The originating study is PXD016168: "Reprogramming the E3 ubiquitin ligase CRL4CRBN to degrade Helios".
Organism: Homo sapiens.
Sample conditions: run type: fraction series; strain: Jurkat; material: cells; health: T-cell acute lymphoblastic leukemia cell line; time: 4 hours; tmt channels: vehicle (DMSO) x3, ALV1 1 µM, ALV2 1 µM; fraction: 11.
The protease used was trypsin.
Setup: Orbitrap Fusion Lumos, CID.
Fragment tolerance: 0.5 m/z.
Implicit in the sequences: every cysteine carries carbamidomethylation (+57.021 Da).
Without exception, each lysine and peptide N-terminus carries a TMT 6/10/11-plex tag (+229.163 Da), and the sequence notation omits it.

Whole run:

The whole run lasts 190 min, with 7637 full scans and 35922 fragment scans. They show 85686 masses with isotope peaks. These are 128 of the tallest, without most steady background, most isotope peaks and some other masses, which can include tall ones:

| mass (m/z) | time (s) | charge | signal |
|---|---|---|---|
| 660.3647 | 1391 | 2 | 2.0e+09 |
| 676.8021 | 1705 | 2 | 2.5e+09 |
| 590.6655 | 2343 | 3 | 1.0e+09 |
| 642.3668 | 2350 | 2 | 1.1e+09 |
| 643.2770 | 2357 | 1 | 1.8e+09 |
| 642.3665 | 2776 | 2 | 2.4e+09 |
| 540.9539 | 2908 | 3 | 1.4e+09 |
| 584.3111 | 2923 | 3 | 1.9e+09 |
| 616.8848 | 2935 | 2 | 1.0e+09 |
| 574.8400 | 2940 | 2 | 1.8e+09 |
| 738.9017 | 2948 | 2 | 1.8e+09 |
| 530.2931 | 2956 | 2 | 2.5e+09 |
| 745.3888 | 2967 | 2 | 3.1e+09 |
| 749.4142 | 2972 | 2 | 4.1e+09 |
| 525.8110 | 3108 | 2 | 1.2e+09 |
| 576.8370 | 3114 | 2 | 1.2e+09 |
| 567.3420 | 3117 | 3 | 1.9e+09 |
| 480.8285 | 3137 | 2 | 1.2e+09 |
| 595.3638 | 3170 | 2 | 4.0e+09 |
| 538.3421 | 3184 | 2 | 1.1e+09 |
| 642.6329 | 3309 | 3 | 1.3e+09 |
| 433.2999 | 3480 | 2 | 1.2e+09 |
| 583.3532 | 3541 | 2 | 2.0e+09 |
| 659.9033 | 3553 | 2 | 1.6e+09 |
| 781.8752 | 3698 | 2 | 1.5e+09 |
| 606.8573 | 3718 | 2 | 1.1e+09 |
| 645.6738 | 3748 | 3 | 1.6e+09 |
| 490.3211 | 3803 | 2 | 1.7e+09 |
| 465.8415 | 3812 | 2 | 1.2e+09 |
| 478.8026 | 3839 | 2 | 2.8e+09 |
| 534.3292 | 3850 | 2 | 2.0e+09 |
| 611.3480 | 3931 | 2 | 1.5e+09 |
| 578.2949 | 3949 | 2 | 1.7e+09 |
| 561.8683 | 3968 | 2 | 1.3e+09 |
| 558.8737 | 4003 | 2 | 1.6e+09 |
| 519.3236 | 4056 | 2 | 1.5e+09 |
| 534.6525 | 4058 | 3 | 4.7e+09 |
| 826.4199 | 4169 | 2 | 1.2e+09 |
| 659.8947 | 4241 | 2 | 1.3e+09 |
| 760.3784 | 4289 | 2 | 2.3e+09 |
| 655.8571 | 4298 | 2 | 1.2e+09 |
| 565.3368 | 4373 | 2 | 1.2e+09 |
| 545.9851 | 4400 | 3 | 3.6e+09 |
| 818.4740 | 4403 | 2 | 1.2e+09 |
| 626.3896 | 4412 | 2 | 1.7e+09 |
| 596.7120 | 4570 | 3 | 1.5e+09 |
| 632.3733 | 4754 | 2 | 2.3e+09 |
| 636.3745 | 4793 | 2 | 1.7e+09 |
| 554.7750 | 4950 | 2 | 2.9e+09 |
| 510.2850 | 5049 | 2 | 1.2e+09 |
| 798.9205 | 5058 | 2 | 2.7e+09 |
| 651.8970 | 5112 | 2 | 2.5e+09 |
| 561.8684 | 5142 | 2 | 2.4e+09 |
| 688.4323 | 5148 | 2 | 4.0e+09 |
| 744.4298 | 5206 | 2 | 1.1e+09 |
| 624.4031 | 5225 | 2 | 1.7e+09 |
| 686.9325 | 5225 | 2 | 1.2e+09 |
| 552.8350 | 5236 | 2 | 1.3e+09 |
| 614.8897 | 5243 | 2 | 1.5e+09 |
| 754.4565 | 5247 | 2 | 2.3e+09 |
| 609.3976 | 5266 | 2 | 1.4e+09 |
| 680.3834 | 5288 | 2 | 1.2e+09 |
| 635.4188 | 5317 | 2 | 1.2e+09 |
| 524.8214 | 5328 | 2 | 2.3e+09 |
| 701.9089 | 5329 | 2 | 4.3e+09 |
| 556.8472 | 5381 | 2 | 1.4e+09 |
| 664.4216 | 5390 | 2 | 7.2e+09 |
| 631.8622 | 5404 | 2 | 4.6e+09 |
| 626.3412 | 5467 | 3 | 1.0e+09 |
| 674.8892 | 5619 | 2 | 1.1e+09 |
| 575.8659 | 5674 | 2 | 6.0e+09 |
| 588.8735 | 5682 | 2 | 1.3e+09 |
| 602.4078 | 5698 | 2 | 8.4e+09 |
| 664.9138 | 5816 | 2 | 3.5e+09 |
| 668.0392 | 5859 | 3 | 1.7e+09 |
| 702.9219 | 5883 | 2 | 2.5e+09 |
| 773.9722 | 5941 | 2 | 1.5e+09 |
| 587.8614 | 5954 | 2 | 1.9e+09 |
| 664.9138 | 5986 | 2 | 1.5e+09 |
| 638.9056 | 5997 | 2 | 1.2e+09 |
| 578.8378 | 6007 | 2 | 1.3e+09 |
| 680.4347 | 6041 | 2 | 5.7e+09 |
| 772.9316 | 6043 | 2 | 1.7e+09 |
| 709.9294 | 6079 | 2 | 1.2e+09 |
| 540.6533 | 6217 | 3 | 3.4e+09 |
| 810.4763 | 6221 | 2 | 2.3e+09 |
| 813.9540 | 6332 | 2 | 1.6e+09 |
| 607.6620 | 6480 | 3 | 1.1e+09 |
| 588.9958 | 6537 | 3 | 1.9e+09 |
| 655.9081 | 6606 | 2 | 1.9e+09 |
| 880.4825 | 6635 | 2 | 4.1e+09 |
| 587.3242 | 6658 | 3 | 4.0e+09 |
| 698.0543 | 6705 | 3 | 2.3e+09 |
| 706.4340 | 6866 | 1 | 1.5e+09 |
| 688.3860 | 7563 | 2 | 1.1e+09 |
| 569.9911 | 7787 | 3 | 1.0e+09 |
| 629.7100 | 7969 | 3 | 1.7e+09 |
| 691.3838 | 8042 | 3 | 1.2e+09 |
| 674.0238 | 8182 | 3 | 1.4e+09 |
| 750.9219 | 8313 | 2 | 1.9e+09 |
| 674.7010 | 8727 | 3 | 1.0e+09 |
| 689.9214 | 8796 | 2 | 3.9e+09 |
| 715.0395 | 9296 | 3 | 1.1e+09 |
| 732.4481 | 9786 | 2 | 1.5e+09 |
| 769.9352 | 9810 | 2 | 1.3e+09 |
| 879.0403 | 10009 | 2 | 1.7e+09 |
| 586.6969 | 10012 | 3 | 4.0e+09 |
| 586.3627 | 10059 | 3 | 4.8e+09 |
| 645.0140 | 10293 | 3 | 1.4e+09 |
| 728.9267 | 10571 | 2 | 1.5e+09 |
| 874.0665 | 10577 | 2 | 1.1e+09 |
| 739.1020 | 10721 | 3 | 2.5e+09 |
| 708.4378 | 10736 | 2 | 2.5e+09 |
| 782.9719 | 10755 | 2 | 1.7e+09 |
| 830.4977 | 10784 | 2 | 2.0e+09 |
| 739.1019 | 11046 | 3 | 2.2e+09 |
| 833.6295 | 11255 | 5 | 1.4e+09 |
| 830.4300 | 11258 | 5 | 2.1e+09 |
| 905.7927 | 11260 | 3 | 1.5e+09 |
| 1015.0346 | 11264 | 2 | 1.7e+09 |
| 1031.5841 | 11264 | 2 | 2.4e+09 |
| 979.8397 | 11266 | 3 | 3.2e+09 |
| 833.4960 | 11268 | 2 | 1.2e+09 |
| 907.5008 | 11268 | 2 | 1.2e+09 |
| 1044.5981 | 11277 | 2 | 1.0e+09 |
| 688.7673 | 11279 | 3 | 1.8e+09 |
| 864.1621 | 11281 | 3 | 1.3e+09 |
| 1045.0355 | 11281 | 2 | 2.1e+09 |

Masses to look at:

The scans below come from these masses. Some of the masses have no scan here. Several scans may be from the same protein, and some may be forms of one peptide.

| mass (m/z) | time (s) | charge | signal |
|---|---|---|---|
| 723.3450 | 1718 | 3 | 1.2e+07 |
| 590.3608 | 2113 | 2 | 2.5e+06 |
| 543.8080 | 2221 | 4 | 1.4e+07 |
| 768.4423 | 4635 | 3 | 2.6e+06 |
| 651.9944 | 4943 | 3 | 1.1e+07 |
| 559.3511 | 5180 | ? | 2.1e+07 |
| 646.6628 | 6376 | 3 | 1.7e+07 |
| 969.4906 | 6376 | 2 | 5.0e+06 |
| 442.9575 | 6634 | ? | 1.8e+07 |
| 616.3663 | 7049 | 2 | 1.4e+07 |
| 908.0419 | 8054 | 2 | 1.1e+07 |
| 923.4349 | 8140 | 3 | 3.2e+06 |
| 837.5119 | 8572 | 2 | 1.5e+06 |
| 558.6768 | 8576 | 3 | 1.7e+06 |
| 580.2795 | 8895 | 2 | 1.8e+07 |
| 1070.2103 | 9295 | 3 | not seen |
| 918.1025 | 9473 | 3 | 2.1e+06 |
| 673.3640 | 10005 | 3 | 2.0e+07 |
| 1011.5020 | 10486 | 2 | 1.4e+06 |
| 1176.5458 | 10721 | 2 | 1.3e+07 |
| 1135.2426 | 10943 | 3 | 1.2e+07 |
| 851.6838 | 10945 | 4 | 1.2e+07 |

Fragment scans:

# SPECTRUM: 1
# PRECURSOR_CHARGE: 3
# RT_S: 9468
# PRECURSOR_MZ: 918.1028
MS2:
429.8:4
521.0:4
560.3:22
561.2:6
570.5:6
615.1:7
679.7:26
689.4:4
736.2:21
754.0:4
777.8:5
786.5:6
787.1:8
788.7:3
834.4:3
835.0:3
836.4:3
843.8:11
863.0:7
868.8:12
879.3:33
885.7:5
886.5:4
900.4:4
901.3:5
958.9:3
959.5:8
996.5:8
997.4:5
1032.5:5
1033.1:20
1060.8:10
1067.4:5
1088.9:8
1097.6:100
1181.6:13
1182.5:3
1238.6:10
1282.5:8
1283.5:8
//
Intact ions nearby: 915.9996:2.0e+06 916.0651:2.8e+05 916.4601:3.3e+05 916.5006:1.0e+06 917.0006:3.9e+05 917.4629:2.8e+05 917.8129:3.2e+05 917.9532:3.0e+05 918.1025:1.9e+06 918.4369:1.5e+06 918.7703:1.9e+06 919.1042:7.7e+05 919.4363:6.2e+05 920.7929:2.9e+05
Best candidate: AYHEQLSVAEITNACFEPANQM [very strong]
From: Tubulin alpha-1B chain (TUBA1B, P68363) (or a close relative)
Peak annotations: 560.3 y5; 689.4 y6; 836.4 y7; 996.5 y8; 1067.4 y9; 1181.6 y10; 1282.5 y11; 429.8 b5 2+; 679.7 b10 2+; 736.2 b11 2+; 786.5 b12 2+; 843.8 b13 2+; 879.3 b14 2+; 958.9 b15 2+; 1032.5 b16 2+; 1238.6 b20 2+; 561.2 y5 M+1; 997.4 y8 M+1; 1182.5 y10 M+1

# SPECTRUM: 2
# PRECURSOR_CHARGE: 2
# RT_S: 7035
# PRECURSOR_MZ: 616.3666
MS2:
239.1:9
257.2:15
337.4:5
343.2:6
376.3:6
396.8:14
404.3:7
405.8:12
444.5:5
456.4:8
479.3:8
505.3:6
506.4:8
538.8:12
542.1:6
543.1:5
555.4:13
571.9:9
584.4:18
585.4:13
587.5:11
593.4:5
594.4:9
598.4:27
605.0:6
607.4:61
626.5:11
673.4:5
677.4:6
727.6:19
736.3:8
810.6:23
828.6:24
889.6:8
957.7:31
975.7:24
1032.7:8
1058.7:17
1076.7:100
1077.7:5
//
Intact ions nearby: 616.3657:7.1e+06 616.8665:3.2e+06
Best candidate: LLVATTFTH [very strong]
From: Isoleucine--tRNA ligase, cytoplasmic (IARS1, P41252)
Peak annotations: 257.2 y2; 404.3 y3; 505.3 y4; 677.4 y6; 889.6 y8; 343.2 b1; 456.4 b2; 555.4 b3; 626.5 b4; 727.6 b5; 828.6 b6; 975.7 b7; 1076.7 b8; 239.1 y2-H2O; 810.6 b6-H2O; 957.7 b7-H2O; 1058.7 b8-H2O; 607.4 p-H2O 2+; 1077.7 b8 M+1

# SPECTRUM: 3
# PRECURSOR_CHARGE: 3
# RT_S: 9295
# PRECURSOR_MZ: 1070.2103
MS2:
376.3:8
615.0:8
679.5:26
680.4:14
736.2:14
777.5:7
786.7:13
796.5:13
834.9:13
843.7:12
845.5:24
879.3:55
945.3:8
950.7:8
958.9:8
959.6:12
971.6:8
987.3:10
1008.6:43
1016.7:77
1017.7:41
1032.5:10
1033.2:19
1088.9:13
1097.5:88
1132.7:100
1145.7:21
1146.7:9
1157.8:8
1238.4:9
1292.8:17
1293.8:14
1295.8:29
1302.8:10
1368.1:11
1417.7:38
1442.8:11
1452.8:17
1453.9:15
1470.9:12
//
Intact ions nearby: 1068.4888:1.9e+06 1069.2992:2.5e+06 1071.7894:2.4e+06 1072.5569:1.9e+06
Relative to scan 1, the neutral mass is about 456.32 Da heavier. Recurring here: that scan's b10 2+, b11 2+, b12 2+, b13 2+, b14 2+, b15 2+, b16 2+ and b20 2+. Moved by the same mass: that scan's y5 to 1016.7 (y7 here), y6 to 1145.7 (y8 here), y7 to 1292.8 (y9 here), y8 to 1452.8 (y10 here).
Best candidate: AYHEQLSVAEITNACFEPANQMVK [very strong]
From: Tubulin alpha-1B chain (TUBA1B, P68363) (or a close relative)
Peak annotations: 376.3 y1; 1016.7 y7; 1145.7 y8; 1292.8 y9; 1452.8 y10; 971.6 b6; 1157.8 b8; 615.0 b9 2+; 679.5 b10 2+; 1470.9 b11; 736.2 b11 2+; 786.7 b12 2+; 843.7 b13 2+; 879.3 b14 2+; 958.9 b15 2+; 1032.5 b16 2+; 1097.5 b17 2+; 1238.4 b20 2+; 1368.1 b22 2+; 1295.8 y21-H2O 2+; 777.5 b12-H2O 2+; 1442.8 a11; 1017.7 y7 M+1; 1146.7 y8 M+1; 1293.8 y9 M+1

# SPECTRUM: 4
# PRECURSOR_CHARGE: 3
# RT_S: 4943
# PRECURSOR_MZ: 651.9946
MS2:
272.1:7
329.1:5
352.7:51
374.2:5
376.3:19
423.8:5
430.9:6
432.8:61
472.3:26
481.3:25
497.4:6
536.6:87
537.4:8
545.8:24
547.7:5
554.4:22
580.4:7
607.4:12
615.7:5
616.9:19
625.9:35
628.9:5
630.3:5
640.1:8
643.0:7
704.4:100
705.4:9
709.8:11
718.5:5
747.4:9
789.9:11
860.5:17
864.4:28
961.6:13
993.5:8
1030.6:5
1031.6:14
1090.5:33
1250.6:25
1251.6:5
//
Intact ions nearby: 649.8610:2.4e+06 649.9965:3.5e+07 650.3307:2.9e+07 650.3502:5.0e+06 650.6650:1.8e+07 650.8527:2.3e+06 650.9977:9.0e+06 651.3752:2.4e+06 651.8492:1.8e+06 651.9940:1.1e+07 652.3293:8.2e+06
Best candidate: CPLM[+15.9949]LTECPACK [very strong]
From: TNF receptor-associated factor 2 (TRAF2, Q12933)
Peak annotations: 376.3 y1; 607.4 y3; 704.4 y4; 352.7 y4 2+; 864.4 y5; 432.8 y5 2+; 993.5 y6; 497.4 y6 2+; 547.7 y7 2+; 747.4 b4; 374.2 b4 2+; 860.5 b5; 430.9 b5 2+; 961.6 b6; 481.3 b6 2+; 1090.5 b7; 545.8 b7 2+; 1250.6 b8; 625.9 b8 2+; 709.8 b10 2+; 789.9 b11 2+; 472.3 b6-H2O 2+; 536.6 b7-H2O 2+; 616.9 b8-H2O 2+; 705.4 y4 M+1; 1251.6 b8 M+1

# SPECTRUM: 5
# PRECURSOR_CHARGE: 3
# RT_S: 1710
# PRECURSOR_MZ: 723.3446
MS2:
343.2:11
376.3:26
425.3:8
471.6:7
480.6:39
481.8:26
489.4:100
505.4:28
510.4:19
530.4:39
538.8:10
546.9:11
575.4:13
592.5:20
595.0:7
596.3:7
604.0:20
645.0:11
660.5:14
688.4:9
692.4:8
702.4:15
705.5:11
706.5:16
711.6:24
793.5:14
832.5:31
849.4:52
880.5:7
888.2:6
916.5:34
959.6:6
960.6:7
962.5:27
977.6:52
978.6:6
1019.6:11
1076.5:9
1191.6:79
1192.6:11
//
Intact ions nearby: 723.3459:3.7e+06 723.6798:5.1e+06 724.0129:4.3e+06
Best candidate: GDCSAELGGDPSSNSEK [very strong]
From: Zinc finger protein Rlf (RLF, Q13129)
Peak annotations: 376.3 y1; 505.4 y2; 592.5 y3; 706.5 y4; 793.5 y5; 880.5 y6; 977.6 y7; 489.4 y7 2+; 546.9 y8 2+; 604.0 y10 2+; 660.5 y11 2+; 849.4 b6; 425.3 b6 2+; 962.5 b7; 1019.6 b8; 510.4 b8 2+; 1076.5 b9; 538.8 b9 2+; 1191.6 b10; 596.3 b10 2+; 645.0 b11 2+; 832.5 b15 2+; 959.6 y7-H2O; 960.6 y7-NH3; 595.0 y10-H2O 2+; 702.4 b5-H2O; 888.2 b16-H2O 2+; 692.4 a5; 575.4 y9 2+ or y3-NH3; 688.4 b12 2+ or y4-H2O; 978.6 y7 M+1; 1192.6 b10 M+1

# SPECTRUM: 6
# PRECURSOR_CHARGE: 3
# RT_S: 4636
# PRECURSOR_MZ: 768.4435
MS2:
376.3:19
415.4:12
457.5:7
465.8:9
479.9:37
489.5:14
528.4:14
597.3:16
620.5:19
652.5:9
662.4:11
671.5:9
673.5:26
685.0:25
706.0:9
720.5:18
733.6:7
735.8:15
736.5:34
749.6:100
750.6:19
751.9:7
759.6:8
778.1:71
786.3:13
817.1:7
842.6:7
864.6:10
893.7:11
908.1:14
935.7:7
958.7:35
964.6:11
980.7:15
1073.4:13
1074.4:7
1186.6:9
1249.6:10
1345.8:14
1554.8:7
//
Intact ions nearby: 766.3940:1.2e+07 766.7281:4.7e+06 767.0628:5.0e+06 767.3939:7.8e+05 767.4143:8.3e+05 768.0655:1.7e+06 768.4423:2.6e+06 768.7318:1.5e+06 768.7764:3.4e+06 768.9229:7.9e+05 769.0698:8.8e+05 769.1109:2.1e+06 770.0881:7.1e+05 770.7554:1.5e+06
Best candidate: IKEEPPSEADPCIK picked at isotope +3 [strong]
From: Zinc finger protein Rlf (RLF, Q13129)
Peak annotations: 376.3 y1; 489.5 y2; 736.5 y11 2+; 415.4 b3 2+; 958.7 b4; 479.9 b4 2+; 528.4 b5 2+; 620.5 b7 2+; 685.0 b8 2+; 720.5 b9 2+; 1554.8 b10; 778.1 b10 2+

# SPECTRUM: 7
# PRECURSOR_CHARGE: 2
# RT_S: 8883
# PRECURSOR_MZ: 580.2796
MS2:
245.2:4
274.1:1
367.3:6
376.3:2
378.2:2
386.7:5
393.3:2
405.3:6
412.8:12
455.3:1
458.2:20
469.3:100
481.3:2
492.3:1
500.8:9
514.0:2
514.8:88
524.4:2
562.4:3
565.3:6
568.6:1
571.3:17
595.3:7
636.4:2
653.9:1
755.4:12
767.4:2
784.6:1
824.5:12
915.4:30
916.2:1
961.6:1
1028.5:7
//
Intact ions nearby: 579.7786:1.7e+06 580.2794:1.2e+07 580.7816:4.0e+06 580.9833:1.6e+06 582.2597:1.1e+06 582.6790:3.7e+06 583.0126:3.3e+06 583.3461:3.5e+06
Best candidate: YMACCLL [very strong]
From: Tubulin alpha-1B chain (TUBA1B, P68363) (or a close relative)
Peak annotations: 245.2 y2; 405.3 y3; 565.3 y4; 636.4 y5; 393.3 b1; 524.4 b2; 595.3 b3; 755.4 b4; 915.4 b5; 1028.5 b6; 571.3 p-H2O 2+; 916.2 b5 M+1

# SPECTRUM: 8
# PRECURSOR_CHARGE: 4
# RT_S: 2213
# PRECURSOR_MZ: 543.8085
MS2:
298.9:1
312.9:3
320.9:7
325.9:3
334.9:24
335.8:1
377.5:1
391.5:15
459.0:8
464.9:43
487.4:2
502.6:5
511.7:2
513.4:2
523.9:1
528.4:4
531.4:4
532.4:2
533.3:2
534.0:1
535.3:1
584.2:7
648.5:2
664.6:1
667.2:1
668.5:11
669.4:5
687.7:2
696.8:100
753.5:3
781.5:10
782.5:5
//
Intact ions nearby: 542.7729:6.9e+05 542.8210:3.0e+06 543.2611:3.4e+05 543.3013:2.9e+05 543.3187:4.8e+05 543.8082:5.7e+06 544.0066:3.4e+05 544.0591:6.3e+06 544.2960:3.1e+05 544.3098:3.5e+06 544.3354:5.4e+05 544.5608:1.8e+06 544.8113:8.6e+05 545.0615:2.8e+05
Best candidate: VTTHIPQTPVRPETPNR [strong]
From: Transcription initiation factor TFIID subunit 3 (TAF3, Q5VWG9)
Peak annotations: 584.2 y10 2+; 696.8 y12 2+; 464.9 y12 3+; 502.6 y13 3+; 531.4 b3; 668.5 b4; 334.9 b4 2+; 781.5 b5; 391.5 b5 2+; 669.4 b4 M+1; 782.5 b5 M+1

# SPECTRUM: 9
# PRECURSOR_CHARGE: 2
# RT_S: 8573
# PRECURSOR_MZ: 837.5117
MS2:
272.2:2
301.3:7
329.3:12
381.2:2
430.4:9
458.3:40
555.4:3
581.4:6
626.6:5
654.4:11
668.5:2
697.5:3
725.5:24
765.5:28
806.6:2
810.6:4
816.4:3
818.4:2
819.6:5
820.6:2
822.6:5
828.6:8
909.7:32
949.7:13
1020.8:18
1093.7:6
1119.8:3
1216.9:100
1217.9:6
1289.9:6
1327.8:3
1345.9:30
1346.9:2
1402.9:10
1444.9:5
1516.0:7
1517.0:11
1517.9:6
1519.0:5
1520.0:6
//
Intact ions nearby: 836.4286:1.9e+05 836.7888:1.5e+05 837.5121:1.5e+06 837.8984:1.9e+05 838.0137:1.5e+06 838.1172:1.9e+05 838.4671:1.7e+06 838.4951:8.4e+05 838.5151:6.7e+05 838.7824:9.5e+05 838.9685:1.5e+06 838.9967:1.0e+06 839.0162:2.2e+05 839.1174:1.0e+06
Best candidate: VEPVALAPSPVIPR [very strong]
From: Transcription initiation factor TFIID subunit 3 (TAF3, Q5VWG9)
Peak annotations: 272.2 y2; 581.4 y5; 668.5 y6; 765.5 y7; 949.7 y9; 1020.8 y10; 1119.8 y11; 1216.9 y12; 1345.9 y13; 329.3 b1; 458.3 b2; 555.4 b3; 654.4 b4; 725.5 b5; 909.7 b7; 1093.7 b9; 1289.9 b11; 1402.9 b12; 818.4 y8-H2O; 819.6 y8-NH3; 1327.8 y13-H2O; 301.3 a1; 430.4 a2; 626.6 a4; 697.5 a5; 810.6 a6; 828.6 p-H2O 2+; 1217.9 y12 M+1; 1346.9 y13 M+1

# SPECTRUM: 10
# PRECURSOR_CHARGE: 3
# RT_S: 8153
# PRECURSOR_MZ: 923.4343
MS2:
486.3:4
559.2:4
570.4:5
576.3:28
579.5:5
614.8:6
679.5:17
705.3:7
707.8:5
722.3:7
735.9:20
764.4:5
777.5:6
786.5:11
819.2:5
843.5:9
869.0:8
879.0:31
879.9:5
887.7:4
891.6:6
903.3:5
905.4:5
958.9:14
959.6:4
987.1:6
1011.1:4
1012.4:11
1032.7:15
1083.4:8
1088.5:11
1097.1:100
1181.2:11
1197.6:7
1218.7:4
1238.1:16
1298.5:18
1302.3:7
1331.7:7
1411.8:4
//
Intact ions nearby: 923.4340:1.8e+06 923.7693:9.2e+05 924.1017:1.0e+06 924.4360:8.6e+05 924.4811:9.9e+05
Relative to scan 1, this peptide measures about 15.99 Da heavier. The peaks in common include scan 1's b10 2+, b11 2+, b12 2+, b13 2+, b14 2+, b15 2+, b16 2+ and b20 2+. Shifted by that mass: that scan's y5 to 576.3, y6 to 705.3, y8 to 1012.4, y9 to 1083.4, y10 to 1197.6.
Best candidate: AYHEQLSVAEITNACFEPANQM[+15.9949] [very strong]
From: Tubulin alpha-1B chain (TUBA1B, P68363) (or a close relative)
Peak annotations: 576.3 y5; 705.3 y6; 1012.4 y8; 1083.4 y9; 1197.6 y10; 1298.5 y11; 1411.8 y12; 486.3 b6 2+; 579.5 b8 2+; 614.8 b9 2+; 679.5 b10 2+; 735.9 b11 2+; 786.5 b12 2+; 843.5 b13 2+; 879.0 b14 2+; 958.9 b15 2+; 1032.7 b16 2+; 1097.1 b17 2+; 1181.2 b19 2+; 1238.1 b20 2+; 1302.3 b21 2+; 559.2 y5-NH3; 777.5 b12-H2O 2+; 1088.5 b17-NH3 2+ or b17-H2O 2+

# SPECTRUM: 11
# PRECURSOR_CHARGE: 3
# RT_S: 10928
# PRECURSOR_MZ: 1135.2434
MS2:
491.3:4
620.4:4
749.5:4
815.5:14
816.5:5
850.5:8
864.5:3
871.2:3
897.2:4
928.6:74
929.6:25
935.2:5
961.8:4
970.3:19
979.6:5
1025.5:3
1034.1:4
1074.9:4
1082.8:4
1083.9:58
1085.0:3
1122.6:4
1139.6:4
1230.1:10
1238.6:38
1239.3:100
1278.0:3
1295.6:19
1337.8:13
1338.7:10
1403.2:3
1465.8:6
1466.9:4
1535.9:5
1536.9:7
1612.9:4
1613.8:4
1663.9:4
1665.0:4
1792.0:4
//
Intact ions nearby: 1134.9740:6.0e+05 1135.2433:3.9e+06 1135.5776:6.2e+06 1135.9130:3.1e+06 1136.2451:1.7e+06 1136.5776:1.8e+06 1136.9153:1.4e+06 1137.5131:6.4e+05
Best candidate: LQESQLPGPDQLQQFQVVCETEEDK [very strong]
From: Probable ATP-dependent RNA helicase DDX56 (DDX56, Q9NY93)
Peak annotations: 491.3 y2; 620.4 y3; 749.5 y4; 850.5 y5; 979.6 y6; 1139.6 y7; 1238.6 y8; 1337.8 y9; 1465.8 y10; 1612.9 y11; 871.2 y12 2+; 935.2 y13 2+; 1295.6 y20 2+; 815.5 b5; 928.6 b6; 1082.8 b8; 1535.9 b12; 1663.9 b13; 1792.0 b14; 970.3 b15 2+; 1034.1 b16 2+; 1083.9 b17 2+; 1278.0 b20 2+; 1122.6 y7-NH3; 1074.9 b17-H2O 2+; 1230.1 y19-H2O 2+ or y19-NH3 2+; 816.5 b5 M+1; 929.6 b6 M+1; 1338.7 y9 M+1; 1466.9 y10 M+1; 1613.8 y11 M+1; 1665.0 b13 M+1

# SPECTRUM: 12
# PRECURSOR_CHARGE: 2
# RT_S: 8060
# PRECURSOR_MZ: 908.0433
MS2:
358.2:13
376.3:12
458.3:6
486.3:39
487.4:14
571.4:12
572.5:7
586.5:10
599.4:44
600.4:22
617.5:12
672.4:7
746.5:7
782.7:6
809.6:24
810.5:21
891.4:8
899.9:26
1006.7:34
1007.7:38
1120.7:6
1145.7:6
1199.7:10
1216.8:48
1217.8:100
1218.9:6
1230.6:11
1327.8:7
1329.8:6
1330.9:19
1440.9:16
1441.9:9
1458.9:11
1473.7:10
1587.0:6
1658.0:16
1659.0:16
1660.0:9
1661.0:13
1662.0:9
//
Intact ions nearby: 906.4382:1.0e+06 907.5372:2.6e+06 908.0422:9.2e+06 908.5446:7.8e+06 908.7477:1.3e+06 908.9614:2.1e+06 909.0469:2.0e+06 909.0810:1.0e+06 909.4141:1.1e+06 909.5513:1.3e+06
Best candidate: QQLPLPYEQLK [very strong]
From: MAD2L1-binding protein (MAD2L1BP, Q15013)
Peak annotations: 376.3 y1; 617.5 y3; 746.5 y4; 1006.7 y6; 1216.8 y8; 1329.8 y9; 358.2 b1; 486.3 b2; 599.4 b3; 809.6 b5; 1199.7 y8-NH3; 1440.9 y10-NH3; 458.3 a2; 571.4 a3; 487.4 b2 M+1; 1441.9 y10-NH3 M+1

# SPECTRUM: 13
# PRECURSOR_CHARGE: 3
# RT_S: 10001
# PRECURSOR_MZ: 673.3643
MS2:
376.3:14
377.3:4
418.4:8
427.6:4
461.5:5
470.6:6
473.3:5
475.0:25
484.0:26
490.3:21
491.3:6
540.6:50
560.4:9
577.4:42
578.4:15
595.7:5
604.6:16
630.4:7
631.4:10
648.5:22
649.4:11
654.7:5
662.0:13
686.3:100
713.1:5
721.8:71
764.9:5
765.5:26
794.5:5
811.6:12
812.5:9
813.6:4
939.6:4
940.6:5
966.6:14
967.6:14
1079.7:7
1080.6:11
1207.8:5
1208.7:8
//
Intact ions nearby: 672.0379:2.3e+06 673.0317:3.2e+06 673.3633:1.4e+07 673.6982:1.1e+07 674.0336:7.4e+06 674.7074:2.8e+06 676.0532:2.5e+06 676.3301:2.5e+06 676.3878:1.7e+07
Best candidate: SFCQTLLQYASNK [very strong]
From: Zinc finger protein Rlf (RLF, Q13129)
Peak annotations: 376.3 y1; 490.3 y2; 577.4 y3; 648.5 y4; 811.6 y5; 939.6 y6; 470.6 y6 2+; 966.6 b6; 484.0 b6 2+; 1079.7 b7; 540.6 b7 2+; 1207.8 b8; 604.6 b8 2+; 686.3 b9 2+; 721.8 b10 2+; 764.9 b11 2+; 473.3 y2-NH3; 560.4 y3-NH3; 630.4 y4-H2O; 631.4 y4-NH3; 794.5 y5-NH3; 475.0 b6-H2O 2+; 377.3 y1 M+1; 491.3 y2 M+1; 578.4 y3 M+1; 649.4 y4 M+1

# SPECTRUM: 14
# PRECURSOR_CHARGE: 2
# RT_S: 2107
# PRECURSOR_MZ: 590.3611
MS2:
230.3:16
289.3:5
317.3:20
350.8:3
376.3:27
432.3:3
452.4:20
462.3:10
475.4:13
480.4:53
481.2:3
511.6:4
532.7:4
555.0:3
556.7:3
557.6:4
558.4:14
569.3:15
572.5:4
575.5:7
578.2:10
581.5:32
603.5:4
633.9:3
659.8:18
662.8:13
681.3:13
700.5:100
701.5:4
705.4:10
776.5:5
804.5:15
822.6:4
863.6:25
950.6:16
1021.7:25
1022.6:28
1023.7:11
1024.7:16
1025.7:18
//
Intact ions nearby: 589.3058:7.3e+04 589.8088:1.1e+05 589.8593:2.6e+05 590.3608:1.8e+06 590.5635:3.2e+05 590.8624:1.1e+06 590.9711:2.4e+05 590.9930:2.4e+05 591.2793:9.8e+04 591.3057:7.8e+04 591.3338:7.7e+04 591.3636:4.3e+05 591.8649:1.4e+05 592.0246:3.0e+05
Best candidate: unknown

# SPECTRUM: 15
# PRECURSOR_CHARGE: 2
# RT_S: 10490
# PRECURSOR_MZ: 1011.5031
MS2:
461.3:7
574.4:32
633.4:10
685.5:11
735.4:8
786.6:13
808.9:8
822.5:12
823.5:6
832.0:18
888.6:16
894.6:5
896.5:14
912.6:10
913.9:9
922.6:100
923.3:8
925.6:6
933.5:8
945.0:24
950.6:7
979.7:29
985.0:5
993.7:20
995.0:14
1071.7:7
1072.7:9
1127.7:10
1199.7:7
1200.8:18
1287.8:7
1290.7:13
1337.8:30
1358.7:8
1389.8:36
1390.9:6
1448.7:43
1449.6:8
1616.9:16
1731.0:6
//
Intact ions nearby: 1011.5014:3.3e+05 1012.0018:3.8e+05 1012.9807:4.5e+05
Best candidate: GSSLPGPACAYVNLNIC [very strong]
From: Isoleucine--tRNA ligase, cytoplasmic (IARS1, P41252)
Peak annotations: 633.4 y5; 1448.7 y13; 461.3 b3; 574.4 b4; 896.5 b8; 1127.7 b10; 1290.7 b11; 1389.8 b12; 1616.9 b14; 1731.0 b15; 1390.9 b12 M+1; 1449.6 y13 M+1

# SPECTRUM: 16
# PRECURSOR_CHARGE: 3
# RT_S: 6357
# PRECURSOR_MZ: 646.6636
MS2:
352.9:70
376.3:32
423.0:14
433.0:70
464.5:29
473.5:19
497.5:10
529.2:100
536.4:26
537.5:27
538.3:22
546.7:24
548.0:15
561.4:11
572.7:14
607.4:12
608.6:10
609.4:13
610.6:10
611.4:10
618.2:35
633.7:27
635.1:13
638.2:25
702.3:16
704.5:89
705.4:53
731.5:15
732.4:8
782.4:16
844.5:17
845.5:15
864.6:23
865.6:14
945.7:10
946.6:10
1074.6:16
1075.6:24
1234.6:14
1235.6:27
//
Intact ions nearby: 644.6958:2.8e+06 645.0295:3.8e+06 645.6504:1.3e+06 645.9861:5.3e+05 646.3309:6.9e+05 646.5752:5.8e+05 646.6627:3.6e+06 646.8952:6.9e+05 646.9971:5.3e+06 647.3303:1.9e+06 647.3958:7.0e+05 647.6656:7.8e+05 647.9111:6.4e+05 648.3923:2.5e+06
Against scan 4, the neutral mass is about 15.99 Da lighter. Shared peaks include that scan's y1, y3, y4, y4 2+, y5, y5 2+, y6 2+ and y7 2+. Shifted by that mass, divided by the ion's charge: that scan's b4 to 731.5, b5 to 844.5, b6 to 945.7, b6 2+ to 473.5, b7 to 1074.6.
Best candidate: CPLMLTECPACK [very strong]
From: TNF receptor-associated factor 2 (TRAF2, Q12933)
Peak annotations: 376.3 y1; 536.4 y2; 607.4 y3; 704.5 y4; 352.9 y4 2+; 864.6 y5; 433.0 y5 2+; 497.5 y6 2+; 548.0 y7 2+; 731.5 b4; 844.5 b5; 945.7 b6; 473.5 b6 2+; 1074.6 b7; 1234.6 b8; 618.2 b8 2+; 702.3 b10 2+; 464.5 b6-H2O 2+; 705.4 y4 M+1; 732.4 b4 M+1; 865.6 y5 M+1

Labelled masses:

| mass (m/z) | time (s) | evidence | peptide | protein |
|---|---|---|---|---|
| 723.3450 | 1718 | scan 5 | GDCSAELGGDPSSNSEK | RLF |
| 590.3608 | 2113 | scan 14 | unknown | - |
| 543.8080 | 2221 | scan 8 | VTTHIPQTPVRPETPNR | TAF3 |
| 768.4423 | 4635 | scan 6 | IKEEPPSEADPCIK picked at isotope +3 | RLF |
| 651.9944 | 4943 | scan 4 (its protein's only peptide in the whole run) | CPLM[+15.9949]LTECPACK | TRAF2 (rests on one peptide) |
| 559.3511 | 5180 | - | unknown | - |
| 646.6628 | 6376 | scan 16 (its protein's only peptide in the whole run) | CPLMLTECPACK | TRAF2 (rests on one peptide) |
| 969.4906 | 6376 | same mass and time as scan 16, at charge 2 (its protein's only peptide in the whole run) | CPLMLTECPACK | TRAF2 (rests on one peptide) |
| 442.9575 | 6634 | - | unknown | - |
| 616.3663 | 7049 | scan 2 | LLVATTFTH | IARS1 |
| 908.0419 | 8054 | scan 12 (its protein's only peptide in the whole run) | QQLPLPYEQLK | MAD2L1BP (rests on one peptide) |
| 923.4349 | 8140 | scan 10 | AYHEQLSVAEITNACFEPANQM[+15.9949] | TUBA1B (or a close relative) |
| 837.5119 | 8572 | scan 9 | VEPVALAPSPVIPR | TAF3 |
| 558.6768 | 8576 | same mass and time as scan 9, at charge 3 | VEPVALAPSPVIPR | TAF3 |
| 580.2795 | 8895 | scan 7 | YMACCLL | TUBA1B (or a close relative) |
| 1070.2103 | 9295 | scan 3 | AYHEQLSVAEITNACFEPANQMVK | TUBA1B (or a close relative) |
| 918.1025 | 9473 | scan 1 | AYHEQLSVAEITNACFEPANQM | TUBA1B (or a close relative) |
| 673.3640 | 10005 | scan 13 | SFCQTLLQYASNK | RLF |
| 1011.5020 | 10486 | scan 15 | GSSLPGPACAYVNLNIC | IARS1 |
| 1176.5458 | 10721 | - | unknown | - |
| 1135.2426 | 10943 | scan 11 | LQESQLPGPDQLQQFQVVCETEEDK | DDX56 |
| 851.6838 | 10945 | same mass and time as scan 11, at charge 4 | LQESQLPGPDQLQQFQVVCETEEDK | DDX56 |

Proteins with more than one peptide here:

- Scans 1, 3, 7 and 10: 3 peptides of Tubulin alpha-1B chain (TUBA1B, P68363). These scans cover residues 281-304 and 312-318 of its 451 residues. Each could also come from a close relative.
- Scans 2 and 15: 2 peptides of Isoleucine--tRNA ligase, cytoplasmic (IARS1, P41252). These scans cover residues 387-395 and 1072-1088 of its 1262 residues.
- Scans 5, 6 and 13: 3 peptides of Zinc finger protein Rlf (RLF, Q13129). These scans cover residues 76-88, 1225-1241 and 1598-1611 of its 1914 residues.
- Scans 8 and 9: 2 peptides of Transcription initiation factor TFIID subunit 3 (TAF3, Q5VWG9). These scans cover residues 326-342 and 747-760 of its 929 residues.